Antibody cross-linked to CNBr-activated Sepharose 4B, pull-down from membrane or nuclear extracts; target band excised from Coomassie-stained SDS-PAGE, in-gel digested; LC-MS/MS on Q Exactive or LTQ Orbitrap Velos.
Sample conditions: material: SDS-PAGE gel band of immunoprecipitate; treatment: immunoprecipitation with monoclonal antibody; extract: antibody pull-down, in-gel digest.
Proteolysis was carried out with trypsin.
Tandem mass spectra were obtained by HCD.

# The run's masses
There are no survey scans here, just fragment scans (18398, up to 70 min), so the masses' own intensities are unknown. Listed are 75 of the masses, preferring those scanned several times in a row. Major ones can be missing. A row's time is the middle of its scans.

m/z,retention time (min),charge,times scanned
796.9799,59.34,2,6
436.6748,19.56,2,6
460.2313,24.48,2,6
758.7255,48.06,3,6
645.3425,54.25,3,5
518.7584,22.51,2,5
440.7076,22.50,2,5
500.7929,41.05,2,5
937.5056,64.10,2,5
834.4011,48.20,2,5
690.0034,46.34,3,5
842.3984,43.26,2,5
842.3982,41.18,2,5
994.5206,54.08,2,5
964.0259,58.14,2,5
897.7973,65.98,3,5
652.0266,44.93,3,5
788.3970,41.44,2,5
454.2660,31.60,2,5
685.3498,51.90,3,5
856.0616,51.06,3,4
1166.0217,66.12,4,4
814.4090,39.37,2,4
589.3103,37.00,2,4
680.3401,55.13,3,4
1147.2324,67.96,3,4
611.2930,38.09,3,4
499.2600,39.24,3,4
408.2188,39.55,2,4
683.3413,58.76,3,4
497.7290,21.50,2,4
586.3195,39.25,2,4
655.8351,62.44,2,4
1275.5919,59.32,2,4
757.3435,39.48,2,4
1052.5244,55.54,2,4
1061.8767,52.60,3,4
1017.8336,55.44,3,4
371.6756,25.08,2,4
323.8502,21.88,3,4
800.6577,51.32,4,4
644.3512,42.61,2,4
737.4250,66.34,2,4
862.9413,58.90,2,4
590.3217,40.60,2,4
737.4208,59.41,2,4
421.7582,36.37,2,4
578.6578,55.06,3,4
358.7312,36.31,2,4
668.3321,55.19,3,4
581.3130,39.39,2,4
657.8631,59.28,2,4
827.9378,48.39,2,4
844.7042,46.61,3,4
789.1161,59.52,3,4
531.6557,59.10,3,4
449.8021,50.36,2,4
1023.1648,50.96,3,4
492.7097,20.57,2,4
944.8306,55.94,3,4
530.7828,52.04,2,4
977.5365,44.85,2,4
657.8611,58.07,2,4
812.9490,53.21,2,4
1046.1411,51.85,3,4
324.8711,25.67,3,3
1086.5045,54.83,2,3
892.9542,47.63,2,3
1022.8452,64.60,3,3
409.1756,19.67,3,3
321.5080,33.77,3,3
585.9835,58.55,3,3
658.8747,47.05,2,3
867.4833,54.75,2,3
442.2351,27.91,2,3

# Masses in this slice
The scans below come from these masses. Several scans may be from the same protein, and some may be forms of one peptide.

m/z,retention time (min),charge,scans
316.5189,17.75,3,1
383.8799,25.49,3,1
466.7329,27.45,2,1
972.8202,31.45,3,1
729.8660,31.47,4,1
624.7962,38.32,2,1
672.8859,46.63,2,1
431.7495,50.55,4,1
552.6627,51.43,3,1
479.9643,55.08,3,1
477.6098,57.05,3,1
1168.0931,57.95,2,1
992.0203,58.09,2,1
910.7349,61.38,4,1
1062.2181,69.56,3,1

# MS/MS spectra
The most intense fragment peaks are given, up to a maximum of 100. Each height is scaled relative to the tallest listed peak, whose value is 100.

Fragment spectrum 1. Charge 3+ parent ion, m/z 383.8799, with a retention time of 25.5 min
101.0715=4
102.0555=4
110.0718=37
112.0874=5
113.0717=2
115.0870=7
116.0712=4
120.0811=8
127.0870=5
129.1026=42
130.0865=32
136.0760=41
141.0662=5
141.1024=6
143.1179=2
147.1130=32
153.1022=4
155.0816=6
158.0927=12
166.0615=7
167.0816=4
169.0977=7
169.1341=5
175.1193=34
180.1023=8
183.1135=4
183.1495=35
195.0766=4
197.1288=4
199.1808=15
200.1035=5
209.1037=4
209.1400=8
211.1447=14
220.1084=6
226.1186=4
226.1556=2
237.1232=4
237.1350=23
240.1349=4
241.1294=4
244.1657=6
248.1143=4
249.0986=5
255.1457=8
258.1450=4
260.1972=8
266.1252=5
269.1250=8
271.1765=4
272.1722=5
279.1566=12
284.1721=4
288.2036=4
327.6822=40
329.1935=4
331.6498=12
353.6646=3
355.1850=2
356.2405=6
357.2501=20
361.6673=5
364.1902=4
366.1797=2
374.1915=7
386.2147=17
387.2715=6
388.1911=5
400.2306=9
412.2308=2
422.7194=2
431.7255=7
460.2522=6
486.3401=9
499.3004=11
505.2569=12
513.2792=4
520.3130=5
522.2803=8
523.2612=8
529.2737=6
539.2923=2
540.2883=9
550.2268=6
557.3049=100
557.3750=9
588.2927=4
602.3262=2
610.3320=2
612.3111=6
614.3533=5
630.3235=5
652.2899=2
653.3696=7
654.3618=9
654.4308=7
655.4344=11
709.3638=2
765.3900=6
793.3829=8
Proposed peptide: RKDETYPIK (very strong, 99%)
From: Polypeptide N-acetylgalactosaminyltransferase 6 (GALNT6, Q8NCL4, Homo sapiens) (or a close relative)
Marked peaks: 102.0555: E immonium, 112.0874: R-NH3 immonium, 129.1026: y(1)-H2O, 130.0865: y(1)-NH3, 136.0760: Y immonium, 147.1130: y(1), 260.1972: y(2), 357.2501: y(3), 388.1911: b(6)-H2O^2, 400.2306: b(3), 520.3130: y(4), 529.2737: b(4), 602.3262: a(5), 612.3111: b(5)-H2O, 630.3235: b(5), 765.3900: a(6), 793.3829: b(6)

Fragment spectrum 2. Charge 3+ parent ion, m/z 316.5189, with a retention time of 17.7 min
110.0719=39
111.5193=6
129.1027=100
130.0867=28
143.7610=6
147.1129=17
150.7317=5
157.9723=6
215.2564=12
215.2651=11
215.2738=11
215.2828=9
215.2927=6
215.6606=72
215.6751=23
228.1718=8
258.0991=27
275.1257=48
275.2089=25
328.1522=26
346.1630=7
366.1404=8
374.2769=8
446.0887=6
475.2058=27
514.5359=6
Proposed peptide: HHAEVVKK (very strong, 99%)
From: Large ribosomal subunit protein bL21m (MRPL21, Q7Z2W9, Homo sapiens)
Marked peaks: 110.0719: H immonium, 129.1027: y(1)-H2O, 130.0867: y(1)-NH3, 147.1129: y(1), 228.1718: int VK, 275.1257: b(2), 275.2089: y(2), 328.1522: b(3)-H2O, 346.1630: b(3), 374.2769: y(3), 475.2058: b(4)

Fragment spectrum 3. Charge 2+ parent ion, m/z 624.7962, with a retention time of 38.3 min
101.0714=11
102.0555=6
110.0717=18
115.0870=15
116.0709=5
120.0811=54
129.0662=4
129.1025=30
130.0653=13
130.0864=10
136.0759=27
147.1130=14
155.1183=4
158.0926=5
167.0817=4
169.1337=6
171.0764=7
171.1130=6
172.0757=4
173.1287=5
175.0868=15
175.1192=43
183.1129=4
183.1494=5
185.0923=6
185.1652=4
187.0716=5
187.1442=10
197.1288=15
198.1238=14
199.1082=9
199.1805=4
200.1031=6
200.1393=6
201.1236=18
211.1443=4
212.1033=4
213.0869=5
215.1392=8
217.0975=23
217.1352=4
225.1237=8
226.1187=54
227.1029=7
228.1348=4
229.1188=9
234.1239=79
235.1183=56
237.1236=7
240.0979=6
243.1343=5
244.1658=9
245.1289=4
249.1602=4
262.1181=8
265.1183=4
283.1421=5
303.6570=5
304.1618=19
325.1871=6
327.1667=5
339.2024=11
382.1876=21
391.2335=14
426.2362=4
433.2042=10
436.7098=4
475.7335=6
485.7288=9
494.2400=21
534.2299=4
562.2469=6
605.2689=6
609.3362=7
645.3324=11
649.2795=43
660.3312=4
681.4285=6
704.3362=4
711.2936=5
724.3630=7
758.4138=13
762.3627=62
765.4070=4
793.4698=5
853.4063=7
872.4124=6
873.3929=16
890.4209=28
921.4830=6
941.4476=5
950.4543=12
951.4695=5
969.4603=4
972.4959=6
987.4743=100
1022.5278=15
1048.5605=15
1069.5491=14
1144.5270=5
Proposed peptide: NFPQLSEEER (very strong, 99%)
From: Transmembrane protein 41B (TMEM41B, Q5BJD5, Homo sapiens)
Marked peaks: 101.0714: Q immonium, 102.0555: E immonium, 120.0811: F immonium, 158.0926: y(1)-NH3, 175.1192: y(1), 234.1239: a(2), 262.1181: b(2), 304.1618: y(2), 339.2024: int PQL, 426.2362: int PQLS, 433.2042: y(3), 436.7098: y(7)-H2O^2, 485.7288: y(8)-NH3^2, 494.2400: y(8)^2, 562.2469: y(4), 649.2795: y(5), 762.3627: y(6), 872.4124: y(7)-H2O, 873.3929: y(7)-NH3, 890.4209: y(7), 969.4603: y(8)-H2O, 987.4743: y(8)

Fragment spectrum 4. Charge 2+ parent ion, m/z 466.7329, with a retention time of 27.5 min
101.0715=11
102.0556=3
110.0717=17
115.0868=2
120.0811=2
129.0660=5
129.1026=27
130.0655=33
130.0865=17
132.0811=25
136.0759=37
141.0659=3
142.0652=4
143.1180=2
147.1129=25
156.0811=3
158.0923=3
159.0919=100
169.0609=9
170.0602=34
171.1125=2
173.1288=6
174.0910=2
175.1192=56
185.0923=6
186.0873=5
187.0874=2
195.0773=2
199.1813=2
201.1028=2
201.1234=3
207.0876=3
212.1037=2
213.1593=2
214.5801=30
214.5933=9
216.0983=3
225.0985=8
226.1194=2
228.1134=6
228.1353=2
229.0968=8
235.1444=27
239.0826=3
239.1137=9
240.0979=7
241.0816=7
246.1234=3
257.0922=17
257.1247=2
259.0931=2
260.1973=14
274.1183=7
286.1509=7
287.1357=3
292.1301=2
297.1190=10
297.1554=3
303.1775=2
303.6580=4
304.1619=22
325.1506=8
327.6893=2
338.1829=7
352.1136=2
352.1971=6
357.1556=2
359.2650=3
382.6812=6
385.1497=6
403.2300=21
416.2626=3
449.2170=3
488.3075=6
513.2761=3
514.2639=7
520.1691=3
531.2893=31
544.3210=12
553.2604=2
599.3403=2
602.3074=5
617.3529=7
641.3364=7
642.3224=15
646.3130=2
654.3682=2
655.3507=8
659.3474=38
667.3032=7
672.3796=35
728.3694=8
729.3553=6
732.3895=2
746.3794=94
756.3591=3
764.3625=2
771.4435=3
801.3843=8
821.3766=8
Proposed peptide: WSQQVER (very strong, 99%)
From: Transmembrane protein 41B (TMEM41B, Q5BJD5, Homo sapiens)
Marked peaks: 101.0715: Q immonium, 102.0556: E immonium, 158.0923: y(1)-NH3, 159.0919: W immonium, 175.1192: y(1), 216.0983: int SQ, 228.1353: int QV, 246.1234: a(2), 257.1247: int QQ, 274.1183: b(2), 286.1509: y(2)-H2O, 287.1357: y(2)-NH3, 304.1619: y(2), 385.1497: b(3)-NH3, 403.2300: y(3), 513.2761: y(4)-H2O, 514.2639: y(4)-NH3, 531.2893: y(4), 641.3364: y(5)-H2O, 642.3224: y(5)-NH3, 659.3474: y(5), 728.3694: y(6)-H2O, 729.3553: y(6)-NH3, 746.3794: y(6)

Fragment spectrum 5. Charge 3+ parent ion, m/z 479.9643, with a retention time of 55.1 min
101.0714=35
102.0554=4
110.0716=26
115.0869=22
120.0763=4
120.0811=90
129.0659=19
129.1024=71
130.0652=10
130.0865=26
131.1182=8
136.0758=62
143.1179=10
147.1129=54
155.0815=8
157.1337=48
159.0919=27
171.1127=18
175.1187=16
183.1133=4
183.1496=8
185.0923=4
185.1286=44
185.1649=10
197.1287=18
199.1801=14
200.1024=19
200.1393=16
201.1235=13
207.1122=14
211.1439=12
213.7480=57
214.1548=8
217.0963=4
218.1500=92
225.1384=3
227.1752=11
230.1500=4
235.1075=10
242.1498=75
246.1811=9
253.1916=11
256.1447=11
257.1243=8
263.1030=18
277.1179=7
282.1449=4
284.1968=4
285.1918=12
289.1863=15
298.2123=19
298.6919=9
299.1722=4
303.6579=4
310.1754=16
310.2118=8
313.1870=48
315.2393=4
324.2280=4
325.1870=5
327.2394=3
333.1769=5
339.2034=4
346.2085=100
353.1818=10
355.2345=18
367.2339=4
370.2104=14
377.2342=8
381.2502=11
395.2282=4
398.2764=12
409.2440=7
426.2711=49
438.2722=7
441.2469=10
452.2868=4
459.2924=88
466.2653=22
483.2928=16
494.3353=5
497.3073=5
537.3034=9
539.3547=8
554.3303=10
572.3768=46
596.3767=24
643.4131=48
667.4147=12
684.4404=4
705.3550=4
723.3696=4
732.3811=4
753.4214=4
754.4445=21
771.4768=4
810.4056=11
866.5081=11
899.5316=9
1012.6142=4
Proposed peptide: LAIQLGAQALLGAAK (very strong, 99%)
From: Pyrroline-5-carboxylate reductase 2 (PYCR2, Q96C36, Homo sapiens)
Marked peaks: 101.0714: Q immonium, 129.0659: int GA, 129.1024: y(1)-H2O, 130.0865: y(1)-NH3, 143.1179: int LG-CO, 147.1129: y(1), 157.1337: a(2), 171.1127: int LG, 185.1286: b(2), 199.1801: int LL-CO, 200.1024: int AQ, 200.1393: y(2)-H2O, 201.1235: y(2)-NH3, 214.1548: int IQ-CO, 218.1500: y(2), 227.1752: int LL, 230.1500: y(5)^2, 242.1498: int IQ, 257.1243: int GAQ, 284.1968: int LLG, 289.1863: y(3), 298.2123: b(3), 299.1722: int QLG, 313.1870: int AIQ, 346.2085: y(4), 355.2345: int IQL, 370.2104: int QLGA, 398.2764: a(4), 409.2440: b(4)-NH3, 426.2711: b(4), 459.2924: y(5), 539.3547: b(5), 572.3768: y(6), 596.3767: b(6), 643.4131: y(7), 667.4147: b(7), 754.4445: y(8)-NH3, 771.4768: y(8), 866.5081: b(9), 899.5316: y(10), 1012.6142: y(11)

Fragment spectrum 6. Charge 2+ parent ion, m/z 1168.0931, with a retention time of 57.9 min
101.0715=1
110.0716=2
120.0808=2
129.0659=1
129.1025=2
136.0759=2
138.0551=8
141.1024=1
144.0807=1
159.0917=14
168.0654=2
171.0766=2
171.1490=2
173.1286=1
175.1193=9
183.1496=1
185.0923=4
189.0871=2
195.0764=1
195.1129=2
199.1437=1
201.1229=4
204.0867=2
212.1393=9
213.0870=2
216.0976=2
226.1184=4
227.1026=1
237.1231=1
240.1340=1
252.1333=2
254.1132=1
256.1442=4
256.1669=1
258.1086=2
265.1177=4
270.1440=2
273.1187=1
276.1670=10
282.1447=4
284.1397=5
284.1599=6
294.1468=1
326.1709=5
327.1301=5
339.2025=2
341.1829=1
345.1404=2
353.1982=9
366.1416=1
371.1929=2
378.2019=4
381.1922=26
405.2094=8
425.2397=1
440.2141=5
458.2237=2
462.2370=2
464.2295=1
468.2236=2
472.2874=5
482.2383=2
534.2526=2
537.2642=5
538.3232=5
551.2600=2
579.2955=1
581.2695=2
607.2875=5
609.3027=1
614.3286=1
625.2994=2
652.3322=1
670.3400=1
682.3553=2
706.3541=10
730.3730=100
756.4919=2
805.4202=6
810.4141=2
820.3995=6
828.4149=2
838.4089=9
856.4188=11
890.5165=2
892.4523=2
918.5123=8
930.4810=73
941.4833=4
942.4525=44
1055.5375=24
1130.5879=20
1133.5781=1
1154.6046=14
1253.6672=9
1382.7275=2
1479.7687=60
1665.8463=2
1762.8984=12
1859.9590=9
Proposed peptide: TSLSSPPWPEVVLPDPVEETR (very strong, 99%)
From: Large ribosomal subunit protein bL21m (MRPL21, Q7Z2W9, Homo sapiens)
Marked peaks: 159.0917: W immonium, 171.0766: b(2)-H2O, 171.1490: int VV-CO, 173.1286: int SL-CO, 175.1193: y(1), 185.0923: int SP, 189.0871: b(2), 195.1129: int PP, 199.1437: int VV, 201.1229: int SL, 213.0870: int PD, 227.1026: int PE, 256.1442: int PW-CO, 276.1670: y(2), 282.1447: int SPP, 284.1397: int PW, 284.1599: b(3)-H2O, 326.1709: int PEV, 371.1929: b(4)-H2O, 381.1922: int PPW, 405.2094: y(3), 425.2397: int PEVV, 458.2237: b(5)-H2O, 468.2236: int SPPW, 534.2526: y(4), 538.3232: int PEVVL, 607.2875: int PPWPE, 609.3027: int PWPEV, 652.3322: b(7)-H2O, 670.3400: b(7), 706.3541: int PPWPEV, 730.3730: y(6), 838.4089: b(8)-H2O, 856.4188: b(8), 930.4810: y(16)^2, 942.4525: y(8), 1055.5375: y(9), 1154.6046: y(10), 1253.6672: y(11), 1382.7275: y(12), 1479.7687: y(13), 1665.8463: y(14), 1762.8984: y(15), 1859.9590: y(16)

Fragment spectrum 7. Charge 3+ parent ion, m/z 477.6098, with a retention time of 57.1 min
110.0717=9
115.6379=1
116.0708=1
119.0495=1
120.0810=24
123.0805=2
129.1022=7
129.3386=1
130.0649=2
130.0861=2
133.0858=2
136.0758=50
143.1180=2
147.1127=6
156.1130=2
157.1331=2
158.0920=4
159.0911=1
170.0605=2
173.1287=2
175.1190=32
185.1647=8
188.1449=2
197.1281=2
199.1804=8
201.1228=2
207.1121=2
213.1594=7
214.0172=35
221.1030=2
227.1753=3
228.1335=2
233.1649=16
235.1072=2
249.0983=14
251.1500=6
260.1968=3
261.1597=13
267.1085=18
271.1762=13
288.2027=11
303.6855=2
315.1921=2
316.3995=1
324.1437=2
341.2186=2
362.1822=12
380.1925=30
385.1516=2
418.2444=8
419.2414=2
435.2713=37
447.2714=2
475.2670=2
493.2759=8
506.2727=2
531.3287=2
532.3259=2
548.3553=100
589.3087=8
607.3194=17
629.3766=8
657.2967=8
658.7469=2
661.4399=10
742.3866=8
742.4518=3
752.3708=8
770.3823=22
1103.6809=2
Proposed peptide: EHLINYIIFLR (very strong, 99%)
From: Transmembrane protein 41B (TMEM41B, Q5BJD5, Homo sapiens)
Marked peaks: 110.0717: H immonium, 120.0810: F immonium, 136.0758: Y immonium, 158.0920: y(1)-NH3, 175.1190: y(1), 199.1804: int LI-CO, 227.1753: int LI, 228.1335: int IN, 233.1649: int IF-CO, 249.0983: b(2)-H2O, 251.1500: int HL, 261.1597: int IF, 267.1085: b(2), 271.1762: y(2)-NH3, 288.2027: y(2), 341.2186: int LIN, 362.1822: b(3)-H2O, 380.1925: b(3), 418.2444: y(3)-NH3, 435.2713: y(3), 475.2670: b(4)-H2O, 493.2759: b(4), 531.3287: y(4)-NH3, 548.3553: y(4), 589.3087: b(5)-H2O, 607.3194: b(5), 661.4399: y(5), 742.3866: a(6), 752.3708: b(6)-H2O, 770.3823: b(6)

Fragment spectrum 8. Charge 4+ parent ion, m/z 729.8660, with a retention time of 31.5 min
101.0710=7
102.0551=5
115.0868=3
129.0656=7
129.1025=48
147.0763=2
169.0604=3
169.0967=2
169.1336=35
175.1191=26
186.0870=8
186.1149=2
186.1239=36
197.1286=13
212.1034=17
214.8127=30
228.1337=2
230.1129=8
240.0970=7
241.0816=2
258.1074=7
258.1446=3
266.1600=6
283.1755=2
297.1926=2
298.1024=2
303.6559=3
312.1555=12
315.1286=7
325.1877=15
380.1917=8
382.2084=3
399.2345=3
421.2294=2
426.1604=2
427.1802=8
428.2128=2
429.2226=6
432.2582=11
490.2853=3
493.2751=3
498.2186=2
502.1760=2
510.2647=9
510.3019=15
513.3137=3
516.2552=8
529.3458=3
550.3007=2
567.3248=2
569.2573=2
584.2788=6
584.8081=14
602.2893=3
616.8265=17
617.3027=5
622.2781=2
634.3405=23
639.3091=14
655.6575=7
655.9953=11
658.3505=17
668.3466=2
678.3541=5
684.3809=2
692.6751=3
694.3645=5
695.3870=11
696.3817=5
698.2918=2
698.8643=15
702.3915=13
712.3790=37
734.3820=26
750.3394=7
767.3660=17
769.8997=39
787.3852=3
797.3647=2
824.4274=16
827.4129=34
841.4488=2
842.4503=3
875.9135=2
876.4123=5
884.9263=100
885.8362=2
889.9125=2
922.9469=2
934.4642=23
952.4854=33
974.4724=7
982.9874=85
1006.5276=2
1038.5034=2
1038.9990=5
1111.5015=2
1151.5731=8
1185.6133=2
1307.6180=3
Proposed peptide: GKPNIGQEQPVDDAAEVPQREPEKER (very strong, 99%)
From: Protein OS-9 (OS9, Q13438, Homo sapiens)
Marked peaks: 101.0710: Q immonium, 102.0551: E immonium, 169.0967: b(2)-NH3, 169.1336: int PV-CO, 175.1191: y(1), 186.0870: int GQ, 186.1239: b(2), 197.1286: int PV, 212.1034: int PN, 228.1337: int NI, 230.1129: int QE-CO, 240.0970: int QE-H2O, 258.1074: int QE, 258.1446: int EK, 283.1755: b(3), 312.1555: int PVD, 315.1286: int GQE, 325.1877: int PNI, 380.1917: b(4)-NH3, 382.2084: int PNIG, 427.1802: int PVDD, 428.2128: int IGQE, 432.2582: y(3), 493.2751: b(5)-NH3, 498.2186: int PVDDA, 510.2647: int PNIGQ, 510.3019: b(5), 550.3007: b(6)-NH3, 567.3248: b(6), 569.2573: int PVDDAA, 584.8081: y(9)^2, 634.3405: y(10)^2, 639.3091: int PNIGQE, 655.6575: y(17)^3, 655.9953: y(17)^3 iso1, 658.3505: y(5), 678.3541: b(7)-NH3, 695.3870: b(7), 698.8643: y(11)^2, 734.3820: y(12)^2, 769.8997: y(13)^2, 824.4274: b(8), 827.4129: y(14)^2, 875.9135: y(15)-H2O^2, 876.4123: y(15)-NH3^2, 884.9263: y(15)^2, 934.4642: y(16)^2, 952.4854: b(9), 974.4724: y(17)-NH3^2, 982.9874: y(17)^2, 1038.5034: y(18)-NH3^2, 1038.9990: y(18)-NH3^2 iso1, 1151.5731: y(9)-NH3

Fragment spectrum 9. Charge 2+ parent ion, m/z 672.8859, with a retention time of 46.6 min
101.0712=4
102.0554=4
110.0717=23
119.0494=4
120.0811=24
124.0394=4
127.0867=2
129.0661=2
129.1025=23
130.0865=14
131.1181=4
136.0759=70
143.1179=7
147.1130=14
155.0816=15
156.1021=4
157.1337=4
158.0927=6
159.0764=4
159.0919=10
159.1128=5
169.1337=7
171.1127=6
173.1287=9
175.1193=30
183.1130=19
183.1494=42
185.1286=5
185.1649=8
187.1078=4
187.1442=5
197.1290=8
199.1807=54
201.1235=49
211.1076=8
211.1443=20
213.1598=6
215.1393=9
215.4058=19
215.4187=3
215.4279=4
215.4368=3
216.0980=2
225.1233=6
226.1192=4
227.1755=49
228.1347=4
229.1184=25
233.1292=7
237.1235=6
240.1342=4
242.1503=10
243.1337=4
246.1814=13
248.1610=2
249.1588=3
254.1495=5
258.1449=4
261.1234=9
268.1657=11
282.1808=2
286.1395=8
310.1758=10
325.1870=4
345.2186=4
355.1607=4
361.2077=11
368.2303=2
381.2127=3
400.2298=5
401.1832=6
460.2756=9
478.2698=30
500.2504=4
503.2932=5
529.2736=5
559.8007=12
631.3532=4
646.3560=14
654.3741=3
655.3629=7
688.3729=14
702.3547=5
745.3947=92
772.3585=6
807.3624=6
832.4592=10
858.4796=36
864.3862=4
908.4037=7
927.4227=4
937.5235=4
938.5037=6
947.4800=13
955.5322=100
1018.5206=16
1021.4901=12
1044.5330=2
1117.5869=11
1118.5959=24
Proposed peptide: LLYPLGGQTNLR (very strong, 99%)
From: Nucleoporin NUP188 (NUP188, Q5SRE5, Homo sapiens)
Marked peaks: 101.0712: Q immonium, 136.0759: Y immonium, 143.1179: int LG-CO, 158.0927: y(1)-NH3, 171.1127: int LG, 175.1193: y(1), 183.1494: int PL-CO, 199.1807: a(2), 211.1443: int PL, 216.0980: int TN, 227.1755: b(2), 228.1347: int NL, 233.1292: int YP-CO, 261.1234: int YP, 268.1657: int PLG, 325.1870: int PLGG, 478.2698: y(9)^2, 503.2932: y(4), 559.8007: y(10)^2, 631.3532: y(5), 688.3729: y(6), 745.3947: y(7), 858.4796: y(8), 937.5235: y(9)-H2O, 938.5037: y(9)-NH3, 955.5322: y(9), 1118.5959: y(10)
Likely interfering peptide: EVVADSVWVDVK/2 at m/z 673.35, with 147.1130: y(1), 229.1184: b(2), 246.1814: y(2), 361.2077: y(3), 460.2756: y(4), 646.3560: y(5), 832.4592: y(7), 947.4800: y(8), 1018.5206: y(9), 1117.5869: y(10)

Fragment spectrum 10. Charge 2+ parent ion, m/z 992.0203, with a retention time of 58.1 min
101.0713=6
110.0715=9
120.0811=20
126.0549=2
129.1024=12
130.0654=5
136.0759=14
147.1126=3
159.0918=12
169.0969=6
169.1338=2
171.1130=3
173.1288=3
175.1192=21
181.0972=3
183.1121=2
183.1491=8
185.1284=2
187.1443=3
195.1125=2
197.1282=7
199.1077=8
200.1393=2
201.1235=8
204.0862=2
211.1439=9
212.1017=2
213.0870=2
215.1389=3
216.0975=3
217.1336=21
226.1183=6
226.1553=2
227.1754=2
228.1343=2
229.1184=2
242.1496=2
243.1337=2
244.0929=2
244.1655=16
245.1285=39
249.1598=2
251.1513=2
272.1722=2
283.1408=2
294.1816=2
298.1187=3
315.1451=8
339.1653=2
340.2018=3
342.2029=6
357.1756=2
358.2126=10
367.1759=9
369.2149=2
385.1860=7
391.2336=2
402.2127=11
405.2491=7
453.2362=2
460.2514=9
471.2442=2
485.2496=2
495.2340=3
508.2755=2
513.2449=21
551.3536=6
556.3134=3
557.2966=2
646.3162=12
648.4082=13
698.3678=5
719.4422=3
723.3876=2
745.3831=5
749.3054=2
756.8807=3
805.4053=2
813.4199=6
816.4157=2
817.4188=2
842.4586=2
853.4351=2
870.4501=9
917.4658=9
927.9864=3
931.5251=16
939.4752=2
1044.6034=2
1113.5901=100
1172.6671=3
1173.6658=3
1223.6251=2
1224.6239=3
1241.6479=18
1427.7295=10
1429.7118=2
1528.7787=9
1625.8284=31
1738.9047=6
Proposed peptide: FPLPTWQPVTAVGEGLDR (very strong, 99%)
From: Adenine nucleotide translocase lysine N-methyltransferase (ANTKMT, Q9BQD7, Homo sapiens)
Marked peaks: 101.0713: Q immonium, 120.0811: F immonium, 159.0918: W immonium, 169.1338: int PV-CO, 171.1130: int AV, 173.1288: int VT-CO, 175.1192: y(1), 181.0972: int PT-H2O, 183.1121: int VT-H2O, 183.1491: int PL-CO, 197.1282: int PV, 199.1077: int PT, 201.1235: int VT, 211.1439: int PL, 217.1336: a(2), 226.1183: int QP, 228.1343: int AVG, 229.1184: int LD, 244.0929: int GEG, 245.1285: b(2), 315.1451: int WQ, 340.2018: b(3)-H2O, 357.1756: int AVGE, 358.2126: b(3), 367.1759: int PTW-H2O, 369.2149: int PVTA, 385.1860: int PTW, 460.2514: y(4), 513.2449: int PTWQ, 556.3134: b(5), 557.2966: y(11)^2, 646.3162: y(6), 723.3876: int PLPTWQ, 745.3831: y(7), 813.4199: y(15)^2, 816.4157: y(8), 817.4188: y(8) iso1, 842.4586: a(7), 870.4501: b(7), 917.4658: y(9), 1113.5901: y(11), 1224.6239: y(12)-NH3, 1241.6479: y(12), 1427.7295: y(13), 1528.7787: y(14), 1625.8284: y(15), 1738.9047: y(16)

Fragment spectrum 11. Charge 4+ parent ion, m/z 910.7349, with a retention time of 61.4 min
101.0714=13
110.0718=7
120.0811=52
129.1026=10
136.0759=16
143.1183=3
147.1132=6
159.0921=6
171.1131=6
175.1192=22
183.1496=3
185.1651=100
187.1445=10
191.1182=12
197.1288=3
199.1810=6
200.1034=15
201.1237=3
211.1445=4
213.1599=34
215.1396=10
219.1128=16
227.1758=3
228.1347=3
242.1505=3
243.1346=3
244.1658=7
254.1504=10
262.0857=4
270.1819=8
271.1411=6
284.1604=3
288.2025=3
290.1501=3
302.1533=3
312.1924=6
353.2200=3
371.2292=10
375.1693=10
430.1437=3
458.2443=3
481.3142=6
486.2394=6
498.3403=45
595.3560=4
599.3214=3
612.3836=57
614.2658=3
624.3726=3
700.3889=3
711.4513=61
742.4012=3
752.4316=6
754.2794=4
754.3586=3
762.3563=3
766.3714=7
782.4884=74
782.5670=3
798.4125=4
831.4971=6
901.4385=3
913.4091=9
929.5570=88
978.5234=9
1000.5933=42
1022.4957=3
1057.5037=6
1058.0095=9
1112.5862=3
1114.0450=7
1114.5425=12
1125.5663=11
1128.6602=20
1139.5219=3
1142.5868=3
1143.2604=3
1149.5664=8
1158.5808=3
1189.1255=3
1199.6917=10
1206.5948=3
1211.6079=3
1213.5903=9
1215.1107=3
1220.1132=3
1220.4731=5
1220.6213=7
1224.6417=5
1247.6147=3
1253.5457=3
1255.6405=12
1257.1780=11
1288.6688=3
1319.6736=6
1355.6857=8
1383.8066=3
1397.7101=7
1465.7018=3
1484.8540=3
Proposed peptide: not identified

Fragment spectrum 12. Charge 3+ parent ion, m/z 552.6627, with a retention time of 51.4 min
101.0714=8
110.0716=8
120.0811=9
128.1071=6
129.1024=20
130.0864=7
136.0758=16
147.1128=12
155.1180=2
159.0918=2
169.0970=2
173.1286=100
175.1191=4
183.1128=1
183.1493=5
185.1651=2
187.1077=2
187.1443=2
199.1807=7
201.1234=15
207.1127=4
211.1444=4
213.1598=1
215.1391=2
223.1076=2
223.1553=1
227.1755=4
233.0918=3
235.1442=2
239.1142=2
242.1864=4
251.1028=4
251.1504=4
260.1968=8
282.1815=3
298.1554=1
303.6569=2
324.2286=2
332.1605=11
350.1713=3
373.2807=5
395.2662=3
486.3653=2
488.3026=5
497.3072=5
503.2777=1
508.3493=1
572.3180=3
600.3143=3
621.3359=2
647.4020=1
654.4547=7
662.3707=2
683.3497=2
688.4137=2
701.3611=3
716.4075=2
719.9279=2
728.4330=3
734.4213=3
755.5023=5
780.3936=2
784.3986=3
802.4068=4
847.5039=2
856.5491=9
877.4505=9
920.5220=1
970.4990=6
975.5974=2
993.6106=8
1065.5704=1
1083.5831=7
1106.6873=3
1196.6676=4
Proposed peptide: TVYSVLHTTPAILLK (very strong, 99%)
From: Polypeptide N-acetylgalactosaminyltransferase 6 (GALNT6, Q8NCL4, Homo sapiens)
Marked peaks: 110.0716: H immonium, 129.1024: y(1)-H2O, 130.0864: y(1)-NH3, 136.0758: Y immonium, 147.1128: y(1), 169.0970: int PA, 173.1286: a(2), 183.1128: b(2)-H2O, 185.1651: int VL-CO, 187.1077: int SV, 187.1443: y(3)^2, 199.1807: int IL-CO, 201.1234: b(2), 213.1598: int VL, 223.1076: int YS-CO, 223.1553: int LH-CO, 227.1755: int IL, 233.0918: int YS-H2O, 239.1142: int HT, 242.1864: y(2)-H2O, 251.1028: int YS, 251.1504: int LH, 260.1968: y(2), 282.1815: int PAI, 332.1605: int VYS-H2O, 350.1713: int VYS, 373.2807: y(3), 395.2662: int PAIL, 486.3653: y(4), 488.3026: y(9)-H2O^2, 497.3072: y(9)^2, 508.3493: int PAILL, 654.4547: y(6), 728.4330: y(13)^2, 755.5023: y(7), 856.5491: y(8), 975.5974: y(9)-H2O, 993.6106: y(9), 1106.6873: y(10)

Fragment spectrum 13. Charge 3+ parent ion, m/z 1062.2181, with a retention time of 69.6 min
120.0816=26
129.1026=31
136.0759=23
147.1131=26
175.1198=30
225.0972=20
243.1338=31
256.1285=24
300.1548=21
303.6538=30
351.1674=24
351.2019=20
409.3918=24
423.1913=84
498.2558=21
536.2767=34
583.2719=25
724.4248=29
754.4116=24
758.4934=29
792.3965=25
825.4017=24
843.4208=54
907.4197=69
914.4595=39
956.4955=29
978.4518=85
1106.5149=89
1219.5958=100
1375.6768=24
Proposed peptide: ELGSVDEILGPLTEILEGVLQADQQLM(ox)EK isolated at M+1 (strong, 90%)
From: Nucleoporin NUP188 (NUP188, Q5SRE5, Homo sapiens)
Marked peaks: 129.1026: y(1)-H2O, 147.1131: y(1), 243.1338: b(2), 300.1548: b(3), 423.1913: y(3), 536.2767: y(4), 583.2719: b(6)-H2O, 792.3965: y(6), 825.4017: b(8)-H2O, 843.4208: b(8), 907.4197: y(7), 914.4595: y(8)-CH4SO, 956.4955: b(9), 978.4518: y(8), 1106.5149: y(9), 1219.5958: y(10), 1375.6768: y(12)

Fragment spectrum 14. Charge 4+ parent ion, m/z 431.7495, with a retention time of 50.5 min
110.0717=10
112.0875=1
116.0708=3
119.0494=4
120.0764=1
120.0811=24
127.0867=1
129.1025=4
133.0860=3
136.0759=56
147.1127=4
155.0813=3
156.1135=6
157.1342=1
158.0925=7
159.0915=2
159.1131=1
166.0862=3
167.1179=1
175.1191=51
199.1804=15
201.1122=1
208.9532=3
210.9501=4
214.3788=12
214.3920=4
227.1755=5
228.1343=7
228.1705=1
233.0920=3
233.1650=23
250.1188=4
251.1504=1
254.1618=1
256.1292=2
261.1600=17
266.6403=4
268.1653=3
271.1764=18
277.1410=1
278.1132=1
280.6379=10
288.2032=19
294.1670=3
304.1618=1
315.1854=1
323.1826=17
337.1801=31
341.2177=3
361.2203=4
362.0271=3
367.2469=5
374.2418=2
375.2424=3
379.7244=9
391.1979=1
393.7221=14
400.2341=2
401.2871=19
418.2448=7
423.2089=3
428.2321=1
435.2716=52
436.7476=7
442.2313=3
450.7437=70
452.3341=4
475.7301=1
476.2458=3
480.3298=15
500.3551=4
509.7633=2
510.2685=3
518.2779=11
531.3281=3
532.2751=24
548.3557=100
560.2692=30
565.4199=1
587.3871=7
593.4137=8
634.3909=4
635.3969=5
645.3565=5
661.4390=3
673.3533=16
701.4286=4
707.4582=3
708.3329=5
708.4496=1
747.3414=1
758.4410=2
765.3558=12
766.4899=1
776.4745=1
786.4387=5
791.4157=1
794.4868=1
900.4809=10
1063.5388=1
Against scan 7, the neutral mass is about 293.16 Da heavier. The peaks in common include that scan's y(1), y(2), y(3), y(4) and y(5). Shifted by that mass: scan 7's b(2) to 560.2692 (b(4) here), b(3) to 673.3533 (b(5) here), b(4) to 786.4387 (b(6) here), b(5) to 900.4809 (b(7) here), b(6) to 1063.5388 (b(8) here).
Proposed peptide: HREHLINYIIFLR (very strong, 99%)
From: Transmembrane protein 41B (TMEM41B, Q5BJD5, Homo sapiens)
Marked peaks: 110.0717: H immonium, 112.0875: R-NH3 immonium, 120.0811: F immonium, 136.0759: Y immonium, 158.0925: y(1)-NH3, 175.1191: y(1), 199.1804: int LI-CO, 227.1755: int LI, 228.1343: int IN, 233.1650: int IF-CO, 250.1188: int NY-CO, 251.1504: int HL, 261.1600: int IF, 271.1764: y(2)-NH3, 277.1410: b(2)-NH3, 278.1132: int NY, 280.6379: b(4)^2, 288.2032: y(2), 294.1670: b(2), 337.1801: b(5)^2, 341.2177: int LIN, 374.2418: int IIF, 391.1979: int INY, 393.7221: b(6)^2, 418.2448: y(3)-NH3, 423.2089: b(3), 435.2716: y(3), 442.2313: b(7)-NH3^2, 450.7437: b(7)^2, 531.3281: y(4)-NH3, 532.2751: b(8)^2, 548.3557: y(4), 560.2692: b(4), 645.3565: b(10)^2, 661.4390: y(5), 673.3533: b(5), 758.4410: a(6), 786.4387: b(6), 900.4809: b(7), 1063.5388: b(8)

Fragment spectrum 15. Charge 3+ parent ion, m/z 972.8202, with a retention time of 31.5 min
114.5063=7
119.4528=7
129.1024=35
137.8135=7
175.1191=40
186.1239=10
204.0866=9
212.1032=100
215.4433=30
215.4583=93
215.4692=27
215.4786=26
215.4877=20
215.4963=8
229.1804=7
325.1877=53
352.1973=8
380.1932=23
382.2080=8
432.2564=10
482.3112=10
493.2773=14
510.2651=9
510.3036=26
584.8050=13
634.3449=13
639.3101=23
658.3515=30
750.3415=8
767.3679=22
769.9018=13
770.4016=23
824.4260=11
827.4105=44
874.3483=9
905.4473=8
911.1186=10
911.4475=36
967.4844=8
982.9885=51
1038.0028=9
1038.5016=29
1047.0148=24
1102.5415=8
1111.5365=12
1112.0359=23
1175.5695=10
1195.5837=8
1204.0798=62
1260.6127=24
Same neutral mass as scan 8, in a different charge state and at about the same time. Shared peaks include scan 8's y(1), y(3), y(5), y(9)^2, y(10)^2, y(13)^2, y(14)^2 and y(17)^2.
Proposed peptide: GKPNIGQEQPVDDAAEVPQREPEKER (very strong, 99%)
From: Protein OS-9 (OS9, Q13438, Homo sapiens)
Marked peaks: 175.1191: y(1), 186.1239: b(2), 212.1032: int PN, 325.1877: int PNI, 380.1932: b(4)-NH3, 382.2080: int PNIG, 432.2564: y(3), 482.3112: a(5), 493.2773: b(5)-NH3, 510.2651: int PNIGQ, 510.3036: b(5), 584.8050: y(9)^2, 634.3449: y(10)^2, 639.3101: int PNIGQE, 658.3515: y(5), 769.9018: y(13)^2, 770.4016: y(13)^2 iso1, 824.4260: b(8), 827.4105: y(14)^2, 911.1186: y(24)^3, 982.9885: y(17)^2, 1038.0028: y(18)-H2O^2, 1038.5016: y(18)-NH3^2, 1047.0148: y(18)^2, 1102.5415: y(19)-H2O^2, 1111.5365: y(19)^2, 1112.0359: y(19)^2 iso1, 1175.5695: y(20)^2, 1204.0798: y(21)^2, 1260.6127: y(22)^2

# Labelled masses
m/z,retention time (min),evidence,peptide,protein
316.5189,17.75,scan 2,HHAEVVKK,MRPL21
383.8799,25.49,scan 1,RKDETYPIK,GALNT6 (or a close relative)
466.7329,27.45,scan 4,WSQQVER,TMEM41B
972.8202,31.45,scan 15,GKPNIGQEQPVDDAAEVPQREPEKER,OS9
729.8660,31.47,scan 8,GKPNIGQEQPVDDAAEVPQREPEKER,OS9
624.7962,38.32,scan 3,NFPQLSEEER,TMEM41B
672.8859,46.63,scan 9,LLYPLGGQTNLR,NUP188
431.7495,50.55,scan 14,HREHLINYIIFLR,TMEM41B
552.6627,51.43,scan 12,TVYSVLHTTPAILLK,GALNT6
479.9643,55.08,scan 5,LAIQLGAQALLGAAK,PYCR2
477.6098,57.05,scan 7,EHLINYIIFLR,TMEM41B
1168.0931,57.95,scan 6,TSLSSPPWPEVVLPDPVEETR,MRPL21
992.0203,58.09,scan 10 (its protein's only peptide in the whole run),FPLPTWQPVTAVGEGLDR,ANTKMT (rests on one peptide)
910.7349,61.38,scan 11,unknown,-
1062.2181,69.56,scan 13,ELGSVDEILGPLTEILEGVLQADQQLM(ox)EK isolated at M+1,NUP188

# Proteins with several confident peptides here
- Scans 1 and 12: 2 peptides of Polypeptide N-acetylgalactosaminyltransferase 6 (GALNT6, Q8NCL4, Homo sapiens). These scans cover residues 196-210 and 342-350 of its 622 residues. 1 of the peptides could also come from a close relative.
- Scans 2 and 6: 2 peptides of Large ribosomal subunit protein bL21m (MRPL21, Q7Z2W9, Homo sapiens). These scans cover residues 54-82 of its 205 residues.
- Scans 3, 4, 7 and 14: 4 peptides of Transmembrane protein 41B (TMEM41B, Q5BJD5, Homo sapiens). These scans cover residues 74-83 and 186-205 of its 291 residues.
- Scans 9 and 13: 2 peptides of Nucleoporin NUP188 (NUP188, Q5SRE5, Homo sapiens). These scans cover residues 501-512 and 1173-1201 of its 1749 residues.